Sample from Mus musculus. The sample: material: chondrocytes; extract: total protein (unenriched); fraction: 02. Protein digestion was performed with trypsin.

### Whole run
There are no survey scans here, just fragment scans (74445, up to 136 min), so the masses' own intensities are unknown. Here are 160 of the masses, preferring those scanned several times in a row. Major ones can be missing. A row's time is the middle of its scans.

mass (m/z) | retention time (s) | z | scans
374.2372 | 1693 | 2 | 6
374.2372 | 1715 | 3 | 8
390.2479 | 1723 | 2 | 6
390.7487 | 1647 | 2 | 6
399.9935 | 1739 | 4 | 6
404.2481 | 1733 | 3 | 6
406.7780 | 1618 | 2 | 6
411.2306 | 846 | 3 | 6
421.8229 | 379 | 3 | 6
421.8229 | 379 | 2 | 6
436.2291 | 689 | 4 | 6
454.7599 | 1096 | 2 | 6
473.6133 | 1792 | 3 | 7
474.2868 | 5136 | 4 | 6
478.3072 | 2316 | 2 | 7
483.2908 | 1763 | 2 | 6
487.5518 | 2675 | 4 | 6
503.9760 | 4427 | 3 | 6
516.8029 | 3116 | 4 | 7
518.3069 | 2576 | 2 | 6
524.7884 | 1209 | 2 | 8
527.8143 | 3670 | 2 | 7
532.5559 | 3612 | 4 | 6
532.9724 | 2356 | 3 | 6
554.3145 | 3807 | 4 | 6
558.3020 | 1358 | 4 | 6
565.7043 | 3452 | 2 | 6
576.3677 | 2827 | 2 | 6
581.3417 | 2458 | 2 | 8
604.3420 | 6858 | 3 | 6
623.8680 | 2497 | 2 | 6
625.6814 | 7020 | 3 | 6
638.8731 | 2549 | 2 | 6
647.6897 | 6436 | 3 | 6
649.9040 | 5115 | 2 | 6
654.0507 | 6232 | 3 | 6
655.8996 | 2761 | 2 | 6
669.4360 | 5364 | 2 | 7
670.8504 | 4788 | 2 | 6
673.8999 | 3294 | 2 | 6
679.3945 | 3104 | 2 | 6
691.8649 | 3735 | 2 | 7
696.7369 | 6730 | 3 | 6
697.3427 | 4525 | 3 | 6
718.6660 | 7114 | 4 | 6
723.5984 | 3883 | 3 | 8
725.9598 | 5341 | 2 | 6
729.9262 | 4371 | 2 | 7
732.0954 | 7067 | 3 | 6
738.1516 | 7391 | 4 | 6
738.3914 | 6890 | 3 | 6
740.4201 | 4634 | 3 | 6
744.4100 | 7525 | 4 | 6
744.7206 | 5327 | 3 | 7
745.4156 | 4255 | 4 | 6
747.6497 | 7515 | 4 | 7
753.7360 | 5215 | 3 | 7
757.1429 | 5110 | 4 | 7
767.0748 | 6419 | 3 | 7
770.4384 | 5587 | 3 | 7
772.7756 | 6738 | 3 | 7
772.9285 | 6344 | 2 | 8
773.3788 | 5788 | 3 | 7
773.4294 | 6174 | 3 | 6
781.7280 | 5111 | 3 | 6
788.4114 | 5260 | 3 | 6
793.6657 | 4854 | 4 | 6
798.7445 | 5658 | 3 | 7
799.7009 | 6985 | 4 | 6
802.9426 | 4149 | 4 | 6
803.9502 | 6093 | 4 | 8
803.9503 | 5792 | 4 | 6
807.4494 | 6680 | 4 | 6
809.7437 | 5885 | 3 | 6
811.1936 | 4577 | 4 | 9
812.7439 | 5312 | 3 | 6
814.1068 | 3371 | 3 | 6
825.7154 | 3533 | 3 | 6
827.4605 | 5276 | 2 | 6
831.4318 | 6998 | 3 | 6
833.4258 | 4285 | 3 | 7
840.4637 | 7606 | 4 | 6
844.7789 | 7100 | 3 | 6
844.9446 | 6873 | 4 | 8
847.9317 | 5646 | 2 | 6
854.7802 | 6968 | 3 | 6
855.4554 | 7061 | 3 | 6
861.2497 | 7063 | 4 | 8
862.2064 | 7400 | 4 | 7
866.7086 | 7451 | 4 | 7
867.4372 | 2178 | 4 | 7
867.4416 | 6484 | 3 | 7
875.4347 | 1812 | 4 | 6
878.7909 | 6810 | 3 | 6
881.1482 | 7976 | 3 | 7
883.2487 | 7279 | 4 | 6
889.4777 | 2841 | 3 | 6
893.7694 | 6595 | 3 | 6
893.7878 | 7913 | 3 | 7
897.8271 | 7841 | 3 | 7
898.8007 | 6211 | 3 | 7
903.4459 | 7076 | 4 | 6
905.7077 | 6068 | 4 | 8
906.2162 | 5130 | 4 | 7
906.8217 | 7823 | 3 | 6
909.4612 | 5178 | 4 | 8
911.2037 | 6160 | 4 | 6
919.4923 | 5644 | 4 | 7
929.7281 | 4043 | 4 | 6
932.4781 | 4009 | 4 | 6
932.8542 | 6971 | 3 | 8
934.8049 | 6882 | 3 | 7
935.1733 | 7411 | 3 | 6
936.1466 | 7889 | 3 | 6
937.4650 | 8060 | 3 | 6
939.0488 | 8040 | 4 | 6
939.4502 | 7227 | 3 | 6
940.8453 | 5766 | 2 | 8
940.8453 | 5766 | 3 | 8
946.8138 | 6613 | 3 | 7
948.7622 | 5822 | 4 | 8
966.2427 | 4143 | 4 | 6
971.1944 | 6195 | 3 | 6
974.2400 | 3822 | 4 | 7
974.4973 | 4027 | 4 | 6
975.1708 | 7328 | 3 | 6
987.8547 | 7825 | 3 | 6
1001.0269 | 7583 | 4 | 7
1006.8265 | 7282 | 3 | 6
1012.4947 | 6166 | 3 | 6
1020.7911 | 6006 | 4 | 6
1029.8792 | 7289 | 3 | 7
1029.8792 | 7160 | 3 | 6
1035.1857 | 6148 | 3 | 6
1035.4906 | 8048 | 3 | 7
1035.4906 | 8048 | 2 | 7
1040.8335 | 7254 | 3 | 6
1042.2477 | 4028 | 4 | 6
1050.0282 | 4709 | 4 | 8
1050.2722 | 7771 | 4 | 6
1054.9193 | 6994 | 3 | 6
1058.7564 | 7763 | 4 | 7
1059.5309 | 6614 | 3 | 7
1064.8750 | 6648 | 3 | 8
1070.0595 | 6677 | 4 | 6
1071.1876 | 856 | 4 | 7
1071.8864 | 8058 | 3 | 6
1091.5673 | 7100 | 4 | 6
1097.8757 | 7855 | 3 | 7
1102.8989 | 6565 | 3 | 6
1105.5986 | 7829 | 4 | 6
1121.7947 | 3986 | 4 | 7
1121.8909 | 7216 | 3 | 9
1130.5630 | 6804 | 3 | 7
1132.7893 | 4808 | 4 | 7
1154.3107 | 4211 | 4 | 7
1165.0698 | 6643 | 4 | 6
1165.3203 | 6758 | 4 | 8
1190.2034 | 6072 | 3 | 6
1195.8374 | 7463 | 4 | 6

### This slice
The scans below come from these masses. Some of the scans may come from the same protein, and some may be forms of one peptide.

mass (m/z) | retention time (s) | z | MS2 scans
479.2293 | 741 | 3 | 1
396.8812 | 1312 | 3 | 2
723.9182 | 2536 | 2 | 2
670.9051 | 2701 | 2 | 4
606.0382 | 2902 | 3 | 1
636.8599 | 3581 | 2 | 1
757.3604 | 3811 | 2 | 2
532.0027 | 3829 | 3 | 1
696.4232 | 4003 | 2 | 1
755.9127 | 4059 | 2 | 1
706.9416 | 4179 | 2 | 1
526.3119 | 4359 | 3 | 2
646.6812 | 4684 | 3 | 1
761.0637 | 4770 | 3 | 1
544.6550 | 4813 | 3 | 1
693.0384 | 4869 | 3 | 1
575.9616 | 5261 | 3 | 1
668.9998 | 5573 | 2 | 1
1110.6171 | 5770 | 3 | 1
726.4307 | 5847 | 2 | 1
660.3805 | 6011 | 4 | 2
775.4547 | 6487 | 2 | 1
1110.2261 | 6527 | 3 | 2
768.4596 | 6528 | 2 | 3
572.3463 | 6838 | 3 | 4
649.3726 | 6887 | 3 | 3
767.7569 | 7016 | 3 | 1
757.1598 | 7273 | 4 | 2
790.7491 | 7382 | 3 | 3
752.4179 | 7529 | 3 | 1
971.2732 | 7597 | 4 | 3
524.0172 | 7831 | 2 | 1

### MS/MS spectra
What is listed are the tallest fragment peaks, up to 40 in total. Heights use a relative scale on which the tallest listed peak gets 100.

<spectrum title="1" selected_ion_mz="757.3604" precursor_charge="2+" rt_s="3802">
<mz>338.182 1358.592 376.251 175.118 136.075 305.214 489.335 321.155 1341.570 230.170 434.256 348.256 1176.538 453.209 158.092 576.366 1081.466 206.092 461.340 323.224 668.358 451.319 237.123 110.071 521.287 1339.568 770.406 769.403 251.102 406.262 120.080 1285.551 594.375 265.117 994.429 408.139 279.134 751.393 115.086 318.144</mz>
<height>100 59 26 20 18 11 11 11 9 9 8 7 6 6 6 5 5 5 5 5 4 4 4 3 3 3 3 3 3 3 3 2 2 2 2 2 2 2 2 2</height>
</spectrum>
Fragment ions: 175.118 is y1, 338.182 is y2, 453.209 is y3, 434.256 is b1, 521.287 is b2, 668.358 is b3, 769.403 is b4, 1176.538 is b7, 158.092 is y1-NH3, 321.155 is y2-NH3, 751.393 is b4-H2O, 406.262 is a1, 237.123 is TY-CO internal, 265.117 is TY internal, 408.139 is YED internal, 120.080 is immonium F, 136.075 is immonium Y, 305.214 is cleaved tag
Possible identities:
1) [+304.2071]-ESFTYEDYR	confident
From: Actin-histidine N-methyltransferase (Setd3, Q91WC0)

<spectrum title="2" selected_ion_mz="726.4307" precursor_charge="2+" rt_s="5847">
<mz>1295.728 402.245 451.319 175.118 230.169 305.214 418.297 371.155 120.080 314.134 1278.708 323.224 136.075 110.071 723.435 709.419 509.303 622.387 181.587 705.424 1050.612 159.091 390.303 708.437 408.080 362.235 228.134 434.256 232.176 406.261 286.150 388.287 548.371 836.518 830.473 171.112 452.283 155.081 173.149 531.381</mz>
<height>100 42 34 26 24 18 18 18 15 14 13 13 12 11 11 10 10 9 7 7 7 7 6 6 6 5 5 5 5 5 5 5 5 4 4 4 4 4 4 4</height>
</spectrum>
Fragment ions: 175.118 is y1, 402.245 is y3, 830.473 is y7, 362.235 is b1, 509.303 is b2, 622.387 is b3, 723.435 is b4, 836.518 is b5, 1050.612 is b7, 286.150 is y2-NH3, 705.424 is b4-H2O, 120.080 is immonium F, 305.214 is cleaved tag
Possible identities:
1) [+304.2071]-GFITIVDVQR	confident
From: Glycerol-3-phosphate dehydrogenase, mitochondrial (Gpd2, Q64521)

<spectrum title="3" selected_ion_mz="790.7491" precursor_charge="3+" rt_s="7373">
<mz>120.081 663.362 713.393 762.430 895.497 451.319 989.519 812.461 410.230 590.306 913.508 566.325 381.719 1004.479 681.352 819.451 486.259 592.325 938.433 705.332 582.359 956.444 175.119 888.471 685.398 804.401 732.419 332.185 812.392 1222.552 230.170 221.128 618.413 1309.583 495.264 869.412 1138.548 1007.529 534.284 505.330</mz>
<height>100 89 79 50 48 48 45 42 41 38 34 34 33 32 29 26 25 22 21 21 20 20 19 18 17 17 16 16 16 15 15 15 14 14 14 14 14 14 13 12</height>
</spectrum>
Fragment ions: 451.319 is y1, 582.359 is y2, 534.284 is b2, 681.352 is b3, 812.392 is b4, 869.412 is b5, 956.444 is b6, 938.433 is b6-H2O, 1138.548 is b8-H2O, 120.081 is immonium F
Possible identities:
1) [+304.2071]-NDFMGSLSFGVSELMK[+304.2071]	probable
From: Protein kinase C (Prkca, Q4VA93)

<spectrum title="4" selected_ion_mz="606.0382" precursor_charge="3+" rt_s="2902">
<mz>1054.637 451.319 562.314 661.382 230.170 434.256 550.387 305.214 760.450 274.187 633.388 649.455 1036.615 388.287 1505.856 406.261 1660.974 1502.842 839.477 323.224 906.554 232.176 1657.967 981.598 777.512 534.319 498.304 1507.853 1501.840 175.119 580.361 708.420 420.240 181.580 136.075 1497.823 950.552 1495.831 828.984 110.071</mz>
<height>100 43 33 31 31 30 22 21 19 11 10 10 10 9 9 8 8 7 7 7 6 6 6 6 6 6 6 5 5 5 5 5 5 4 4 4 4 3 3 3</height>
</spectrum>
Fragment ions: 451.319 is y1, 580.361 is y2, 708.420 is y3, 950.552 is y5, 434.256 is b1, 498.304 is b3 2+, 406.261 is a1, 305.214 is cleaved tag
Possible identities:
1) [+304.2071]-EK[+304.2071]EIQEK[+304.2071]	probable
From: Structural maintenance of chromosomes protein 4 (Smc4, Q8CG47) (or a close relative)

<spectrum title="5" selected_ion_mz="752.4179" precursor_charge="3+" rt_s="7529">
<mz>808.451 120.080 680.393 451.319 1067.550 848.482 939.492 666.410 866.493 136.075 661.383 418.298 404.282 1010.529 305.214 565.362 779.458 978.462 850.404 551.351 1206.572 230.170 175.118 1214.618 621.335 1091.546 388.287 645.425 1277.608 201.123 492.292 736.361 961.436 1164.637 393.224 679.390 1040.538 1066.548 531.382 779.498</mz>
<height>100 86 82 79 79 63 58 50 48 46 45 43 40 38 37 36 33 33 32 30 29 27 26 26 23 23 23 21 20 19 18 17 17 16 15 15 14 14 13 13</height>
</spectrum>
Fragment ions: 451.319 is y1, 565.362 is y2, 666.410 is y3, 779.498 is y4, 418.298 is b1, 661.383 is b3, 808.451 is b4, 939.492 is b5, 1010.529 is b6, 1067.550 is b7, 1214.618 is b8, 120.080 is immonium F, 136.075 is immonium Y, 305.214 is cleaved tag
Possible identities:
1) [+304.2071]-LNEFMAGFYVITNK[+304.2071]	confident
From: Structural maintenance of chromosomes protein 4 (Smc4, Q8CG47)

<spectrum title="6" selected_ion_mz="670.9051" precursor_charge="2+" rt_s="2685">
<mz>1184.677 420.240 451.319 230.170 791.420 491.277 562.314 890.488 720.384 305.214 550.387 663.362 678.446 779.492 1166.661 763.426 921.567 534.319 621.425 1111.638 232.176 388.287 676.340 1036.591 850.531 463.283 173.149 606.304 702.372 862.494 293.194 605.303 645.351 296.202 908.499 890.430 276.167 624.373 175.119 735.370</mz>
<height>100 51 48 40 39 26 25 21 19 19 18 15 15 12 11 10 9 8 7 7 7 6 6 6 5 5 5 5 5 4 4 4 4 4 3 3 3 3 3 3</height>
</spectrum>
Fragment ions: 451.319 is y1, 550.387 is y2, 621.425 is y3, 678.446 is y4, 779.492 is y5, 850.531 is y6, 921.567 is y7, 420.240 is b1, 491.277 is b2, 562.314 is b3, 663.362 is b4, 720.384 is b5, 791.420 is b6, 890.488 is b7, 645.351 is b4-H2O, 702.372 is b5-H2O, 463.283 is a2, 534.319 is a3, 763.426 is a6, 862.494 is a7, 305.214 is cleaved tag
Possible identities:
1) [+304.2071]-DAATGAVK[+304.2071]	confident
From: Very long-chain specific acyl-CoA dehydrogenase, mitochondrial (Acadvl, P50544)

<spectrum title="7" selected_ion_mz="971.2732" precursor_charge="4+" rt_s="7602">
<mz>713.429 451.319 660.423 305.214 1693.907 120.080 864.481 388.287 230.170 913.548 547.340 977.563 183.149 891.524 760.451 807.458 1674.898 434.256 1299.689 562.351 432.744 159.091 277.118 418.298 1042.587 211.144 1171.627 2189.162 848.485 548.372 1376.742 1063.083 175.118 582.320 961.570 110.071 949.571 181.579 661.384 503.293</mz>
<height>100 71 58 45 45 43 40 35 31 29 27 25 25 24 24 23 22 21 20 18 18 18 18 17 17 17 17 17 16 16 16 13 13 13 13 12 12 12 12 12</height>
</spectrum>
Fragment ions: 175.118 is y1, 503.293 is y5, 713.429 is y7, 913.548 is y9, 1042.587 is y10, 1171.627 is y11, 1299.689 is y12, 1693.907 is y16, 434.256 is b1, 547.340 is b2, 660.423 is b3, 807.458 is b4, 864.481 is b5, 977.563 is b6, 2189.162 is b13, 949.571 is a6, 183.149 is PI-CO internal, 211.144 is PI internal, 277.118 is FE internal, 562.351 is EK[+304.2071] internal, 120.080 is immonium F, 159.091 is immonium W, 305.214 is cleaved tag
Possible identities:
1) [+304.2071]-ELLM[+15.9949]GIFEMGWEK[+304.2071]PSPIQEESIPIALSGR	confident
From: Probable ATP-dependent RNA helicase DDX6 (Ddx6, P54823)

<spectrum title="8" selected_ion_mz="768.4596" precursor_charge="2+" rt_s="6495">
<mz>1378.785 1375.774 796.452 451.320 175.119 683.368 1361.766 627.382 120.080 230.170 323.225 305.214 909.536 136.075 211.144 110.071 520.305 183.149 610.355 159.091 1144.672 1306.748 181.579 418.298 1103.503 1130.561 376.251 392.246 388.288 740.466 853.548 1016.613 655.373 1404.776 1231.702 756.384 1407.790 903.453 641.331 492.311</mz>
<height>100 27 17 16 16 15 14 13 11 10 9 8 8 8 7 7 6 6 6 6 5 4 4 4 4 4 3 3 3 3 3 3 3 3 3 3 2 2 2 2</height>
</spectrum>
Fragment ions: 175.119 is y1, 627.382 is y5, 740.466 is y6, 853.548 is y7, 1016.613 is y8, 1144.672 is y10, 392.246 is b1, 520.305 is b3, 683.368 is b4, 796.452 is b5, 909.536 is b6, 610.355 is y5-NH3, 492.311 is a3, 655.373 is a4, 136.075 is immonium Y, 305.214 is cleaved tag
Possible identities:
1) [+304.2071]-SGAYLIPLLER	confident
From: Probable ATP-dependent RNA helicase DDX6 (Ddx6, P54823)

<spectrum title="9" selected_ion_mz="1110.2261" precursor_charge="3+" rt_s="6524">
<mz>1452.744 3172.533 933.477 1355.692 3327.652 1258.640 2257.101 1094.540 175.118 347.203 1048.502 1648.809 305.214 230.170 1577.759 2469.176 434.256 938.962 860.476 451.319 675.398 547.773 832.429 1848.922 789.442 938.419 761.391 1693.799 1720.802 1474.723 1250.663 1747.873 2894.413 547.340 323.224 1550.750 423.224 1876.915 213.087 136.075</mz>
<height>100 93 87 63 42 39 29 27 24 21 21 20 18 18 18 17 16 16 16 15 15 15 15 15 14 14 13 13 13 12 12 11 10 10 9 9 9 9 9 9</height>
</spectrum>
Fragment ions: 175.118 is y1, 347.203 is y3, 761.391 is y6, 832.429 is y7, 933.477 is y8, 1048.502 is y9, 1258.640 is y11, 1355.692 is y12, 1452.744 is y13, 2469.176 is y23, 434.256 is b1, 547.340 is b2, 675.398 is b3, 789.442 is b4, 860.476 is b5, 1094.540 is b7, 1648.809 is b13, 1747.873 is b14, 1876.915 is b15, 1848.922 is a15, 423.224 is VEPP internal, 305.214 is cleaved tag
Possible identities:
1) [+304.2071]-ELQNAPDAIPESGVEPPPLDTAWVEATR + a sodium ion in place of a proton (+21.982 Da) (site open)	probable
From: COP9 signalosome complex subunit 1 (Gps1, Q99LD4)

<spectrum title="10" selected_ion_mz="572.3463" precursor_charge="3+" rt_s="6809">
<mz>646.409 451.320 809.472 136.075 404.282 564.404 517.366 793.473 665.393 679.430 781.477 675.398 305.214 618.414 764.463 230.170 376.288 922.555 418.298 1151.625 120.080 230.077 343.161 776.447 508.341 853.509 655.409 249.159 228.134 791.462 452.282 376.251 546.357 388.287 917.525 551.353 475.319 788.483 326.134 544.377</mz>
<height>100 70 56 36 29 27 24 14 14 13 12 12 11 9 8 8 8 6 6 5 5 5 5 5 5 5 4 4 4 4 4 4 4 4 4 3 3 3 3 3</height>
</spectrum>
Fragment ions: 451.320 is y1, 564.404 is y2, 679.430 is y3, 793.473 is y4, 404.282 is b1, 517.366 is b2, 646.409 is b3, 809.472 is b4, 922.555 is b5, 1151.625 is b7, 776.447 is y4-NH3, 791.462 is b4-H2O, 376.288 is a1, 618.414 is a3, 781.477 is a4, 228.134 is LN internal, 230.077 is ND internal, 343.161 is LND internal, 136.075 is immonium Y, 305.214 is cleaved tag
Possible identities:
1) [+304.2071]-VLEYLNDLK[+304.2071]	confident
From: Multiple inositol polyphosphate phosphatase 1 (Minpp1, Q9Z2L6)

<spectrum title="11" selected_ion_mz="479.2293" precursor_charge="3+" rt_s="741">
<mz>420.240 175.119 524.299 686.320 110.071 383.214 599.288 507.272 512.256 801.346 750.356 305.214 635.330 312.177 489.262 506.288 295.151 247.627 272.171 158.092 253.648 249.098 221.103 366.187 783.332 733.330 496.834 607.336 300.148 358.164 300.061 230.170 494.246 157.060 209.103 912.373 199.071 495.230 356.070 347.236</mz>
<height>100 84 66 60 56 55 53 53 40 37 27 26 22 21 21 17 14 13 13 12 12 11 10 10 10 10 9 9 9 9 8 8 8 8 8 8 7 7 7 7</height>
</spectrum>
Fragment ions: 175.119 is y1, 312.177 is y2, 383.214 is y3, 512.256 is y4, 599.288 is y5, 300.148 is y5 2+, 686.320 is y6, 801.346 is y7, 420.240 is b1, 507.272 is b2, 635.330 is b3, 750.356 is b4, 158.092 is y1-NH3, 295.151 is y2-NH3, 366.187 is y3-NH3, 494.246 is y4-H2O, 495.230 is y4-NH3, 247.627 is y4-H2O 2+, 783.332 is y7-H2O, 912.373 is y8-NH3, 489.262 is b2-H2O, 733.330 is b4-NH3, 607.336 is a3, 209.103 is AH internal, 110.071 is immonium H, 305.214 is cleaved tag
Possible identities:
1) [+304.2071]-DSQDSSEAHR	confident
From: Rootletin (Crocc, Q8CJ40)

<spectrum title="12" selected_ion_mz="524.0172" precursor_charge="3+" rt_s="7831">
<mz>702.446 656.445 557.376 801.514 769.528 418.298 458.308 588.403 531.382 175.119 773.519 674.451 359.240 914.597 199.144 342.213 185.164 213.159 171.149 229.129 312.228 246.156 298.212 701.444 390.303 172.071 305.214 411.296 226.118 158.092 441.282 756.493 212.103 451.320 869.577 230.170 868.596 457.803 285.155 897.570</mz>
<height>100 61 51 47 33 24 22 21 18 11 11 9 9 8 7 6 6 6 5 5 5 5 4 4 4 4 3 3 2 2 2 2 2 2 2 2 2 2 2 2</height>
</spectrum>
Fragment ions: 175.119 is y1, 246.156 is y2, 359.240 is y3, 458.308 is y4, 557.376 is y5, 656.445 is y6, 769.528 is y7, 868.596 is y8, 418.298 is b1, 531.382 is b2, 588.403 is b3, 702.446 is b4, 801.514 is b5, 914.597 is b6, 158.092 is y1-NH3, 229.129 is y2-NH3, 342.213 is y3-NH3, 441.282 is y4-NH3, 897.570 is b6-NH3, 390.303 is a1, 674.451 is a4, 773.519 is a5, 171.149 is VV-CO internal, 172.071 is GN internal, 185.164 is VL-CO internal, 199.144 is VV internal, 213.159 is VL internal, 285.155 is LGN internal, 298.212 is VVV internal, 312.228 is VLV internal, 411.296 is VLVV internal, 305.214 is cleaved tag
Possible identities:
1) [+304.2071]-LLGNVLVVVLAR	confident
From: Hemoglobin fetal subunit beta (P02081, Bos taurus) (or a close relative), a common contaminant

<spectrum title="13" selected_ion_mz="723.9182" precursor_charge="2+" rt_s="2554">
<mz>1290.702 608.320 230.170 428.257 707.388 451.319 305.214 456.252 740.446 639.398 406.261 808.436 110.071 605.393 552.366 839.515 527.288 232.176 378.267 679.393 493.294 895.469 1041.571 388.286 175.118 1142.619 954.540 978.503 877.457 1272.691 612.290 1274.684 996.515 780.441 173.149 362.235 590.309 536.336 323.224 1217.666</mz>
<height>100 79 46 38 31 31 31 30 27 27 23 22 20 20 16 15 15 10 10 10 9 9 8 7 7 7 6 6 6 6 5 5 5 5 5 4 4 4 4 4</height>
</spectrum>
Fragment ions: 451.319 is y1, 552.366 is y2, 639.398 is y3, 740.446 is y4, 839.515 is y5, 954.540 is y6, 1041.571 is y7, 406.261 is b1, 493.294 is b2, 608.320 is b3, 707.388 is b4, 808.436 is b5, 895.469 is b6, 996.515 is b7, 590.309 is b3-H2O, 877.457 is b6-H2O, 978.503 is b7-H2O, 378.267 is a1, 679.393 is a4, 780.441 is a5, 305.214 is cleaved tag
Possible identities:
1) [+304.2071]-TSDVTSTK[+304.2071]	confident
From: Probable ATP-dependent RNA helicase DDX6 (Ddx6, P54823)

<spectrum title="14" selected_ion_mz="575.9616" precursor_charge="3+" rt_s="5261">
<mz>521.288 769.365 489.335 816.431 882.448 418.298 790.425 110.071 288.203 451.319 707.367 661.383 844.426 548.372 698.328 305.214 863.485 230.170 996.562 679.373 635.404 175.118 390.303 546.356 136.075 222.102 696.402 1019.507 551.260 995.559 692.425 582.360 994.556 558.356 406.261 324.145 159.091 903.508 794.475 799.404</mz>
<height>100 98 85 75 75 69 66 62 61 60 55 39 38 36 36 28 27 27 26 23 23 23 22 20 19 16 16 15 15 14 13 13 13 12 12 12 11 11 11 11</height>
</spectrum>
Fragment ions: 175.118 is y1, 551.260 is y5, 698.328 is y6, 769.365 is y7, 882.448 is y8, 1019.507 is y9, 406.261 is b1, 521.288 is b2, 707.367 is b3, 844.426 is b4, 679.373 is a3, 816.431 is a4, 324.145 is WH internal, 110.071 is immonium H, 159.091 is immonium W, 305.214 is cleaved tag
Possible identities:
1) [+304.2071]-TDWHLAFTGMSR	confident
From: Protein PRRC1 (Prrc1, Q3UPH1)

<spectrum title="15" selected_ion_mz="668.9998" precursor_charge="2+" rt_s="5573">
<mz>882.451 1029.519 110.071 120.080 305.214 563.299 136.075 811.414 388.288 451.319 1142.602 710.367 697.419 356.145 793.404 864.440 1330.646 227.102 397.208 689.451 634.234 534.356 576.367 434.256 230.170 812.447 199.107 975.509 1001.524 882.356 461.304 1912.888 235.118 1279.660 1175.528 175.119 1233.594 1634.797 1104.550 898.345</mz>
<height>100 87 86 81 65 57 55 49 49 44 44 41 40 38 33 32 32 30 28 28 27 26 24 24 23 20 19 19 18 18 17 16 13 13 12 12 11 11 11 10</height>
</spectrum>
Fragment ions: nothing assigned
Possible identities: no peptide assigned

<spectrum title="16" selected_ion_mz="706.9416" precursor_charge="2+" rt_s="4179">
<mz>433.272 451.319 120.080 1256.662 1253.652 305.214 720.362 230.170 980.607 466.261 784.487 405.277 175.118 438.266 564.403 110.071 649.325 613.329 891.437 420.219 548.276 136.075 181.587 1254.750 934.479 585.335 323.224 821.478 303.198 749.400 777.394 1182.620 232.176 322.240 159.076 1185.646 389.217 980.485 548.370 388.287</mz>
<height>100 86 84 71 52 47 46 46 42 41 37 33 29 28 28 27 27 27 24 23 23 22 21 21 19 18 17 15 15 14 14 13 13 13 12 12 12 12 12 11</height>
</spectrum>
Fragment ions: 451.319 is y1, 564.403 is y2, 784.487 is y4, 980.607 is y6, 433.272 is b1, 405.277 is a1, 136.075 is immonium Y, 305.214 is cleaved tag
Possible identities:
1) [+304.2071]-QPVGYLK[+304.2071]	confident
From: General transcription factor IIF subunit 2 (Gtf2f2, Q8R0A0)

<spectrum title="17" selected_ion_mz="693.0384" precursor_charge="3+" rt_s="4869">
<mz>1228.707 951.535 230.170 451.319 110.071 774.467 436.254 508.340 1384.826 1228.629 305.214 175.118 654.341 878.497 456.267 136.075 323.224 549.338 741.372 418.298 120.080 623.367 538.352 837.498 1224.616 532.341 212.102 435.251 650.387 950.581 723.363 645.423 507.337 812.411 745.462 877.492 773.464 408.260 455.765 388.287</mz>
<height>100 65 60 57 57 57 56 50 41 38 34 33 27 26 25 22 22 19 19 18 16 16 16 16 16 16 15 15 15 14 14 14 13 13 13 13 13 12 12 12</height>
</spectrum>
Fragment ions: 175.118 is y1, 951.535 is y10, 654.341 is b3, 741.372 is b4, 812.411 is b5, 723.363 is b4-H2O, 120.080 is immonium F, 305.214 is cleaved tag
Possible identities:
1) [+304.2071]-SFDSASQVPNAAAAAIPR	probable
From: Cytospin-A (Specc1l, Q2KN98)
Likely interfering peptide: [+304.2071]-MITIDGK[+304.2071] [z=2] - 451.319 is y1, 508.340 is y2, 549.338 is b2, 623.367 is y3, 650.387 is b3, 837.498 is y5, 878.497 is b5, 950.581 is y6

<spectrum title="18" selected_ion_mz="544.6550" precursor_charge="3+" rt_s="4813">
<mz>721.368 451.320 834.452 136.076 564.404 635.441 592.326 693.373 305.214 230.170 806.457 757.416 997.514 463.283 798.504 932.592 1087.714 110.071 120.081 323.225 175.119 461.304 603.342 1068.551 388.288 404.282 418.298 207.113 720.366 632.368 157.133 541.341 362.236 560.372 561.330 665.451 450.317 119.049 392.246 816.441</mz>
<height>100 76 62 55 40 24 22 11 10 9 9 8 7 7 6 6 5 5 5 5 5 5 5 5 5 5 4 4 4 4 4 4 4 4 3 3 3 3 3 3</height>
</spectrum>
Fragment ions: 451.320 is y1, 564.404 is y2, 635.441 is y3, 798.504 is y4, 362.236 is b1, 463.283 is b2, 592.326 is b3, 721.368 is b4, 834.452 is b5, 997.514 is b6, 1068.551 is b7, 816.441 is b5-H2O, 693.373 is a4, 806.457 is a5, 136.076 is immonium Y, 305.214 is cleaved tag
Possible identities:
1) [+304.2071]-GTEELYAIK[+304.2071]	confident
From: Protein kinase C (Prkca, Q4VA93)

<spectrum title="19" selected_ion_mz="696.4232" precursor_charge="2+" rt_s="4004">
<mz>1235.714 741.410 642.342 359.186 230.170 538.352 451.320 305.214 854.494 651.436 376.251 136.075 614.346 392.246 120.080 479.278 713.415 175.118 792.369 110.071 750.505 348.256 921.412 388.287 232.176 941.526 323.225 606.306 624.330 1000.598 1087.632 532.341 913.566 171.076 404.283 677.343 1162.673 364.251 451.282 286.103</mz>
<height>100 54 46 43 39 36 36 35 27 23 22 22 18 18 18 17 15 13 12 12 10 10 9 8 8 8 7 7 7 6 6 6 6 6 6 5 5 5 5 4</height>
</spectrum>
Fragment ions: 451.320 is y1, 538.352 is y2, 651.436 is y3, 750.505 is y4, 913.566 is y5, 1000.598 is y6, 392.246 is b1, 479.278 is b2, 642.342 is b3, 741.410 is b4, 854.494 is b5, 941.526 is b6, 624.330 is b3-H2O, 364.251 is a1, 451.282 is a2, 614.346 is a3, 713.415 is a4, 136.075 is immonium Y, 305.214 is cleaved tag
Possible identities:
1) [+304.2071]-SSYVLSK[+304.2071]	confident
From: Glycerol-3-phosphate dehydrogenase, mitochondrial (Gpd2, Q64521)

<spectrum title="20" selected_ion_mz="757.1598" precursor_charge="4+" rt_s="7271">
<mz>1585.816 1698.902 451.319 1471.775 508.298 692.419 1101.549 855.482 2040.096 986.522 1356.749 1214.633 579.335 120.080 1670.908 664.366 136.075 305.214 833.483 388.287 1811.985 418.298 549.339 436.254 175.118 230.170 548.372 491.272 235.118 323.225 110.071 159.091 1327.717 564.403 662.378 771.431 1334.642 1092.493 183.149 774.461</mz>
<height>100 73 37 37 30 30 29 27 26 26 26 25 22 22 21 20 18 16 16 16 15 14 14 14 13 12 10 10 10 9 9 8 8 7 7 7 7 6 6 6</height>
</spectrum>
Fragment ions: 175.118 is y1, 508.298 is y4, 579.335 is y5, 692.419 is y6, 855.482 is y7, 986.522 is y8, 1101.549 is y9, 1214.633 is y10, 1327.717 is y11, 436.254 is b1, 549.339 is b2, 664.366 is b3, 1356.749 is b6, 1471.775 is b7, 1585.816 is b8, 1698.902 is b9, 1811.985 is b10, 2040.096 is b12, 491.272 is y4-NH3, 1670.908 is a9, 235.118 is PH internal, 662.378 is K[+304.2071]DN internal, 110.071 is immonium H, 136.075 is immonium Y, 305.214 is cleaved tag
Possible identities:
1) [+304.2071]-MLDEMK[+304.2071]DNLLLDMYLAPHVR	confident
From: COP9 signalosome complex subunit 1 (Gps1, Q99LD4)

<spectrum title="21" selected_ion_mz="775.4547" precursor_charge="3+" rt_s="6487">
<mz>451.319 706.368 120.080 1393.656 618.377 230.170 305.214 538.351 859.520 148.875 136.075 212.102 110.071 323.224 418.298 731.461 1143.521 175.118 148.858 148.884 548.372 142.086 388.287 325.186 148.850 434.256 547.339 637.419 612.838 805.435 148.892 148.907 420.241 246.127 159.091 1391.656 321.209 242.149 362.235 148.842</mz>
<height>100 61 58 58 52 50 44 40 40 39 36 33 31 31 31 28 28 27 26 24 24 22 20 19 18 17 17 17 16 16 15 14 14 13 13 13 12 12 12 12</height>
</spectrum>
Fragment ions: 451.319 is y1, 538.351 is y2, 637.419 is y3, 434.256 is b1, 547.339 is b2, 618.377 is b3, 731.461 is b4, 859.520 is b5, 305.214 is cleaved tag
Possible identities:
1) [+304.2071]-ELALQVSQIC[+57.0215]IQVSK[+304.2071]	confident
From: Probable ATP-dependent RNA helicase DDX6 (Ddx6, P54823)

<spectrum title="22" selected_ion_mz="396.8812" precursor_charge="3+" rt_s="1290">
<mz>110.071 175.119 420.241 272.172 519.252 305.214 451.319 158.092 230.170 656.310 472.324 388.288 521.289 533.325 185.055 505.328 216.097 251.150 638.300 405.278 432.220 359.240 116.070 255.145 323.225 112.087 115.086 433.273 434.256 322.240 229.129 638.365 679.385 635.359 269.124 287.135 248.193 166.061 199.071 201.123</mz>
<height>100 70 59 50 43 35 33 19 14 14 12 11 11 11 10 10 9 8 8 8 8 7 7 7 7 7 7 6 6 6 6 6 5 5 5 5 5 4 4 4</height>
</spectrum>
Fragment ions: 175.119 is y1, 432.220 is y3, 519.252 is y4, 656.310 is y5, 420.241 is b1, 533.325 is b2, 158.092 is y1-NH3, 287.135 is y2-NH3, 638.300 is y5-H2O, 505.328 is a2, 216.097 is SQ internal, 251.150 is LH internal, 110.071 is immonium H, 112.087 is immonium R-NH3, 305.214 is cleaved tag
Possible identities:
1) [+304.2071]-DLHSQER	confident
From: Zinc finger protein 106 (Znf106, O88466)

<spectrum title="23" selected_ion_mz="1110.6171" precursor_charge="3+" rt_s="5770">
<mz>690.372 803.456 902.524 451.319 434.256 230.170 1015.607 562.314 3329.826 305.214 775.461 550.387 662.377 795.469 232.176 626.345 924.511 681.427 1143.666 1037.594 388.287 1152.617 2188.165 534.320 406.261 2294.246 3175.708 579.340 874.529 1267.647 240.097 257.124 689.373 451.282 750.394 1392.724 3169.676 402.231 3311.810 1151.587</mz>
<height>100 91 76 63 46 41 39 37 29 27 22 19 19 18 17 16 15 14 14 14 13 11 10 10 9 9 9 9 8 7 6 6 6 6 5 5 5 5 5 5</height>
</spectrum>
Fragment ions: 451.319 is y1, 434.256 is b1, 775.461 is b4, 874.529 is b5, 406.261 is a1, 3329.826 is prec, 305.214 is cleaved tag
Possible identities:
1) [+304.2071]-ELVEVREALSC[+57.0215]AILQRDVLQTEK[+304.2071] + a sodium ion in place of a proton (+21.982 Da) (site open)	possible
From: Rootletin (Crocc, Q8CJ40), if the peptide is right

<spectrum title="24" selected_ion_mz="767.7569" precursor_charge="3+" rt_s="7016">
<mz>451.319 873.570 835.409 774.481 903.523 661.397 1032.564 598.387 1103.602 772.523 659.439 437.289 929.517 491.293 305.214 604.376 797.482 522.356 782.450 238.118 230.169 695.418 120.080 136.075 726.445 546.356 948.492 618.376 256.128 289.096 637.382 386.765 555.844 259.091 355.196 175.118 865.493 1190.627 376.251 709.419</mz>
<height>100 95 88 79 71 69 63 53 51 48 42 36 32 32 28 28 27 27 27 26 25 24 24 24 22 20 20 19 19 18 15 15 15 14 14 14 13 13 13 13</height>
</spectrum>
Fragment ions: 451.319 is y1, 598.387 is y2, 726.445 is y3, 797.482 is y4, 491.293 is b1, 604.376 is b2, 661.397 is b3, 774.481 is b4, 903.523 is b5, 1032.564 is b6, 1103.602 is b7, 709.419 is y3-NH3, 259.091 is EE internal, 289.096 is C[+57.0215]Q internal, 120.080 is immonium F, 305.214 is cleaved tag
Possible identities:
1) [+304.2071]-WLGLEEAC[+57.0215]QLAQFK[+304.2071]	confident
From: Bis(5'-nucleosyl)-tetraphosphatase [asymmetrical] (Nudt2, P56380)
Likely interfering peptide: [+304.2071]-ATENDIYNFFSPLNPVR [z=3] - 175.118 is y1, 695.418 is y6, 782.450 is y7, 835.409 is b5, 929.517 is y8, 948.492 is b6, 1190.627 is y10

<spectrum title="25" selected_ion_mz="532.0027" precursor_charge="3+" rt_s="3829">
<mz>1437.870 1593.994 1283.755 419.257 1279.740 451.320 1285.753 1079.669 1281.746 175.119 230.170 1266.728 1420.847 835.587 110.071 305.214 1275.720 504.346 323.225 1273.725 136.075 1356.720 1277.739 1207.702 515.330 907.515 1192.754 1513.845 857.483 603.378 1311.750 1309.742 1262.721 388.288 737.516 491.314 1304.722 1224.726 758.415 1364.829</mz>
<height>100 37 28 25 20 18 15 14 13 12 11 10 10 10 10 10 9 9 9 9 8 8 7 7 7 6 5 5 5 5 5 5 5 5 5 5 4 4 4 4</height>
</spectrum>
Fragment ions: 175.119 is y1, 515.330 is y4, 758.415 is y6, 857.483 is y7, 737.516 is b1, 1079.669 is b4, 1192.754 is b5, 1593.994 is prec, 305.214 is cleaved tag
Possible identities:
1) [+304.2071]-K[+304.2071]VNEILNR	probable
From: Coiled-coil domain-containing protein 25 (Ccdc25, Q78PG9)

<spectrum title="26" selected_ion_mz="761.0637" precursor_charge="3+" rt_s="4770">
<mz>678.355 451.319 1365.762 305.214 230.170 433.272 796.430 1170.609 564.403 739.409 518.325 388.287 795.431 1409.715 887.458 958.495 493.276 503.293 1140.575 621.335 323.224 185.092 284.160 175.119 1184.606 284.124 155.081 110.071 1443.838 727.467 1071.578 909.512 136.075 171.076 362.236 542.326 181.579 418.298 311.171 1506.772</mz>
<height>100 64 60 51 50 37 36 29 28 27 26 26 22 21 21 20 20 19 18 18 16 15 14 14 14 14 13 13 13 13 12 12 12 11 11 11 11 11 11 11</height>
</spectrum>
Fragment ions: 175.119 is y1, 739.409 is y6, 796.430 is y7, 909.512 is y8, 1184.606 is y11, 1409.715 is y13, 1506.772 is y14, 362.236 is b1, 493.276 is b2, 621.335 is b3, 678.355 is b4, 305.214 is cleaved tag
Possible identities:
1) [+304.2071]-GMQGPPPQGSMLGPPQELR	confident
From: pre-mRNA 3' end processing protein WDR33 (Wdr33, Q8K4P0)
Likely interfering peptide: [+304.2071]-QFSQYIK[+304.2071] [z=2] - 451.319 is y1, 564.403 is y2, 727.467 is y3, 795.431 is b4, 958.495 is b5, 1071.578 is b6

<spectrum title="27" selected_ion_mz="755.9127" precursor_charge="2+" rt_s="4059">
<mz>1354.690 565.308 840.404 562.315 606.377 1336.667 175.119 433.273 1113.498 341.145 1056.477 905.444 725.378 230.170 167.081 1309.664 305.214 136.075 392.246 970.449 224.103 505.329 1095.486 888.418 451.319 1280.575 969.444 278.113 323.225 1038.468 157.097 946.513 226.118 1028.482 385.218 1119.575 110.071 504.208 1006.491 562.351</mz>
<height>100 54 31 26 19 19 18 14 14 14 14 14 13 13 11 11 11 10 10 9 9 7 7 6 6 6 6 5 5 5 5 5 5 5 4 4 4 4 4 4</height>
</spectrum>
Fragment ions: 175.119 is y1, 565.308 is y4, 905.444 is y7, 1006.491 is y8, 1119.575 is y9, 392.246 is b1, 505.329 is b2, 606.377 is b3, 946.513 is b6, 385.218 is y3-NH3, 888.418 is y7-NH3, 341.145 is PQD internal, 504.208 is PQDY internal, 136.075 is immonium Y, 305.214 is cleaved tag
Possible identities:
1) [+304.2071]-SLTPQDYNLR	confident
From: Protein PRRC1 (Prrc1, Q3UPH1)

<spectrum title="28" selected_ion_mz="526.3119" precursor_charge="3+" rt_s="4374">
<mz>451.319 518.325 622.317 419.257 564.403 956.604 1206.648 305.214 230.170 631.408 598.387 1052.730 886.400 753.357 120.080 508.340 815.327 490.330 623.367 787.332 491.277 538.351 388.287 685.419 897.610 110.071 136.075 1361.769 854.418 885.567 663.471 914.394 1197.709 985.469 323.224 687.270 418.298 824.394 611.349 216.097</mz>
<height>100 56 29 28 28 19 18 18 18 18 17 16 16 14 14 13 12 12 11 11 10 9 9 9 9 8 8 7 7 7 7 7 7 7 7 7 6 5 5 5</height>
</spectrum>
Fragment ions: 451.319 is y1, 598.387 is y2, 685.419 is y3, 419.257 is b1, 518.325 is b2, 631.408 is b3, 490.330 is a2, 120.080 is immonium F, 305.214 is cleaved tag
Possible identities:
1) [+304.2071]-NVISSSSFK[+304.2071]	confident
From: COP9 signalosome complex subunit 1 (Gps1, Q99LD4)

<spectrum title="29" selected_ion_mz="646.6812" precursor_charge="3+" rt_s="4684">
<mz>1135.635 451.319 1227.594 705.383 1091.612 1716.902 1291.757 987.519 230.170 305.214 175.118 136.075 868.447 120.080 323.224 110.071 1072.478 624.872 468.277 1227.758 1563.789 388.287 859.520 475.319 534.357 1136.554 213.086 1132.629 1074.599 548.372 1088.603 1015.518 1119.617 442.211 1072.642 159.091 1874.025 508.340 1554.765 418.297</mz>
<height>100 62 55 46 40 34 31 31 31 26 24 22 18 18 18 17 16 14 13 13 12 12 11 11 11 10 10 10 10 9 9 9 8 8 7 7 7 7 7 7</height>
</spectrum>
Fragment ions: 451.319 is y1, 705.383 is b3, 868.447 is b4, 1015.518 is b5, 1227.594 is b7, 534.357 is y2-CH4SO, 859.520 is y5-CH4SO, 987.519 is a5, 120.080 is immonium F, 136.075 is immonium Y, 305.214 is cleaved tag
Possible identities:
1) [+304.2071]-REDYFPDLM[+15.9949]K[+304.2071]	likely
From: Actin-histidine N-methyltransferase (Setd3, Q91WC0), if the peptide is right

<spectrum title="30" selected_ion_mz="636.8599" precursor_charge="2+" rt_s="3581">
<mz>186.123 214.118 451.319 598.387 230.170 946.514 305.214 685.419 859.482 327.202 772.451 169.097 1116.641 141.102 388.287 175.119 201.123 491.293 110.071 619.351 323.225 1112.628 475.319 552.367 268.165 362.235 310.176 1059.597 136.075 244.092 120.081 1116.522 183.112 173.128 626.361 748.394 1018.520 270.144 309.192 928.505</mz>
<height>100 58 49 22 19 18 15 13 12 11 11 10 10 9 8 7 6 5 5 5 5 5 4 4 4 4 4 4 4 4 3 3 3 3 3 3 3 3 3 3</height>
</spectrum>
Relative to scan 28, this peptide measures about 304.21 Da lighter. Recurring here: that scan's y1, y2 and y3. Shifted by that mass: scan 28's b2 to 214.118, b3 to 327.202.
Fragment ions: 451.319 is y1, 598.387 is y2, 685.419 is y3, 772.451 is y4, 859.482 is y5, 946.514 is y6, 1059.597 is y7, 214.118 is b2, 327.202 is b3, 928.505 is y6-H2O, 309.192 is b3-H2O, 310.176 is b3-NH3, 186.123 is a2, 173.128 is IS-CO internal, 183.112 is IS-H2O internal, 201.123 is IS internal, 120.081 is immonium F, 305.214 is cleaved tag
Possible identities:
1) NVISSSSFK[+304.2071]	confident
From: COP9 signalosome complex subunit 1 (Gps1, Q99LD4)

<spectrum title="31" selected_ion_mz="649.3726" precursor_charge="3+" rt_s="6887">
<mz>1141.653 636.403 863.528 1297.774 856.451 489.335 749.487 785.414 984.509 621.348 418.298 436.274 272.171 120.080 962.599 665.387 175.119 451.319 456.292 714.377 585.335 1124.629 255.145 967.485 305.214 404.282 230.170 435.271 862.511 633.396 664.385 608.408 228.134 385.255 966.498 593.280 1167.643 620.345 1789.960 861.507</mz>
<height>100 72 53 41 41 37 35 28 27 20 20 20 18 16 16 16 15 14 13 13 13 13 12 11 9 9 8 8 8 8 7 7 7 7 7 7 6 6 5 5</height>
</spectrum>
Fragment ions: 175.119 is y1, 272.171 is y2, 385.255 is y3, 456.292 is y4, 585.335 is y5, 714.377 is y6, 785.414 is y7, 856.451 is y8, 984.509 is y9, 418.298 is b1, 489.335 is b2, 636.403 is b3, 749.487 is b4, 863.528 is b5, 962.599 is b6, 255.145 is y2-NH3, 966.498 is y9-H2O, 967.485 is y9-NH3, 608.408 is a3, 228.134 is LN internal, 120.080 is immonium F, 305.214 is cleaved tag
Possible identities:
1) [+304.2071]-LAFLNVQAAEEALPR	confident
From: Glycerol-3-phosphate dehydrogenase, mitochondrial (Gpd2, Q64521)

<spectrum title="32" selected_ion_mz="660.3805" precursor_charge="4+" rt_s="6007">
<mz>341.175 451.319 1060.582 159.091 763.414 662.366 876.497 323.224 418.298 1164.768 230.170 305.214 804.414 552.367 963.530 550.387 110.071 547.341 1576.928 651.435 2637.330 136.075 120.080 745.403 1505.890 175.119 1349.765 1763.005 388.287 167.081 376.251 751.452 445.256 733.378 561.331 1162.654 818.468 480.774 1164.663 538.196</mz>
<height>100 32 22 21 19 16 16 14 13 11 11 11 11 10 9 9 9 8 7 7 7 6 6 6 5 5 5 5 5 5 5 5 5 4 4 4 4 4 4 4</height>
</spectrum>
Fragment ions: nothing assigned
Possible identities: no peptide assigned

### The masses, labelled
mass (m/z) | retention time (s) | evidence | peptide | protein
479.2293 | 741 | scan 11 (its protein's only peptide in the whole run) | [+304.2071]-DSQDSSEAHR | Crocc (rests on one peptide)
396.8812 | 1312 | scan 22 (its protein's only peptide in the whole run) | [+304.2071]-DLHSQER | Znf106 (rests on one peptide)
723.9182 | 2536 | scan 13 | [+304.2071]-TSDVTSTK[+304.2071] | Ddx6
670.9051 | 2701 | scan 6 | [+304.2071]-DAATGAVK[+304.2071] | Acadvl
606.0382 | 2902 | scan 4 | [+304.2071]-EK[+304.2071]EIQEK[+304.2071] | Smc4 (or a close relative)
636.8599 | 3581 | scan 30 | NVISSSSFK[+304.2071] | Gps1
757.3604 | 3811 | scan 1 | [+304.2071]-ESFTYEDYR | Setd3
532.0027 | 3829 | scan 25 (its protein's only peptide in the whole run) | [+304.2071]-K[+304.2071]VNEILNR | Ccdc25 (rests on one peptide)
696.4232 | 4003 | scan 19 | [+304.2071]-SSYVLSK[+304.2071] | Gpd2
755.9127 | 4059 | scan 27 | [+304.2071]-SLTPQDYNLR | Prrc1
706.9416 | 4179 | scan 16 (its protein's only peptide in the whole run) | [+304.2071]-QPVGYLK[+304.2071] | Gtf2f2 (rests on one peptide)
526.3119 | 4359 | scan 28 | [+304.2071]-NVISSSSFK[+304.2071] | Gps1
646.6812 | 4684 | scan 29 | [+304.2071]-REDYFPDLM[+15.9949]K[+304.2071] (uncertain) | Setd3, if the peptide is right
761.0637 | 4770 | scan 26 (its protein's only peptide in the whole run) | [+304.2071]-GMQGPPPQGSMLGPPQELR | Wdr33 (rests on one peptide)
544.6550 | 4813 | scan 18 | [+304.2071]-GTEELYAIK[+304.2071] | Prkca
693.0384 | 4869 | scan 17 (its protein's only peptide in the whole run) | [+304.2071]-SFDSASQVPNAAAAAIPR | Specc1l (rests on one peptide)
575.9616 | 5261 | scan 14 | [+304.2071]-TDWHLAFTGMSR | Prrc1
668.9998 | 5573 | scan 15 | not assigned | -
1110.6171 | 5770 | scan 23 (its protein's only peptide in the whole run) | [+304.2071]-ELVEVREALSC[+57.0215]AILQRDVLQTEK[+304.2071] with a sodium ion in place of a proton (+21.982 Da) (unlocalised) (only a guess) | Crocc, if the peptide is right (rests on one peptide)
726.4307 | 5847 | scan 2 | [+304.2071]-GFITIVDVQR | Gpd2
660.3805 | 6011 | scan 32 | not assigned | -
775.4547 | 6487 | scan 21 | [+304.2071]-ELALQVSQIC[+57.0215]IQVSK[+304.2071] | Ddx6
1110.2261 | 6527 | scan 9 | [+304.2071]-ELQNAPDAIPESGVEPPPLDTAWVEATR + a sodium ion in place of a proton (+21.982 Da) (site open) | Gps1
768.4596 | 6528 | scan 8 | [+304.2071]-SGAYLIPLLER | Ddx6
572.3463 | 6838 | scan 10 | [+304.2071]-VLEYLNDLK[+304.2071] | Minpp1
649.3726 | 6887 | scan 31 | [+304.2071]-LAFLNVQAAEEALPR | Gpd2
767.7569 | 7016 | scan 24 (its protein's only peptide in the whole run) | [+304.2071]-WLGLEEAC[+57.0215]QLAQFK[+304.2071] | Nudt2 (rests on one peptide)
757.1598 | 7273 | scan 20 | [+304.2071]-MLDEMK[+304.2071]DNLLLDMYLAPHVR | Gps1
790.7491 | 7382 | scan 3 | [+304.2071]-NDFMGSLSFGVSELMK[+304.2071] | Prkca
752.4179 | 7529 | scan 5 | [+304.2071]-LNEFMAGFYVITNK[+304.2071] | Smc4
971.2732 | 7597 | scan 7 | [+304.2071]-ELLM[+15.9949]GIFEMGWEK[+304.2071]PSPIQEESIPIALSGR | Ddx6
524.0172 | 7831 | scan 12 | [+304.2071]-LLGNVLVVVLAR | Hemoglobin fetal subunit beta (P02081) of Bos taurus (or a close relative), a contaminant

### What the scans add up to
- Scans 2, 19 and 31: 3 peptides of Glycerol-3-phosphate dehydrogenase, mitochondrial (Gpd2, Q64521). These scans cover residues 191-197, 558-572 and 641-650 of its 727 residues.
- Scans 3 and 18: 2 peptides of Protein kinase C (Prkca, Q4VA93). These scans cover residues 253-268 and 360-368 of its 672 residues.
- Scans 4 and 5: 2 peptides of Structural maintenance of chromosomes protein 4 (Smc4, Q8CG47). These scans cover residues 475-481 and 1130-1143 of its 1286 residues. 1 of the peptides could also come from a close relative.
- Scans 7, 8, 13 and 21: 4 peptides of Probable ATP-dependent RNA helicase DDX6 (Ddx6, P54823). These scans cover residues 87-94, 106-134, 147-157 and 175-189 of its 483 residues.
- Scans 9, 20, 28 and 30: 3 peptides of COP9 signalosome complex subunit 1 (Gps1, Q99LD4). These scans cover residues 88-115, 289-297 and 324-343 of its 471 residues.
- Scans 14 and 27: 2 peptides of Protein PRRC1 (Prrc1, Q3UPH1). These scans cover residues 377-386 and 408-419 of its 443 residues.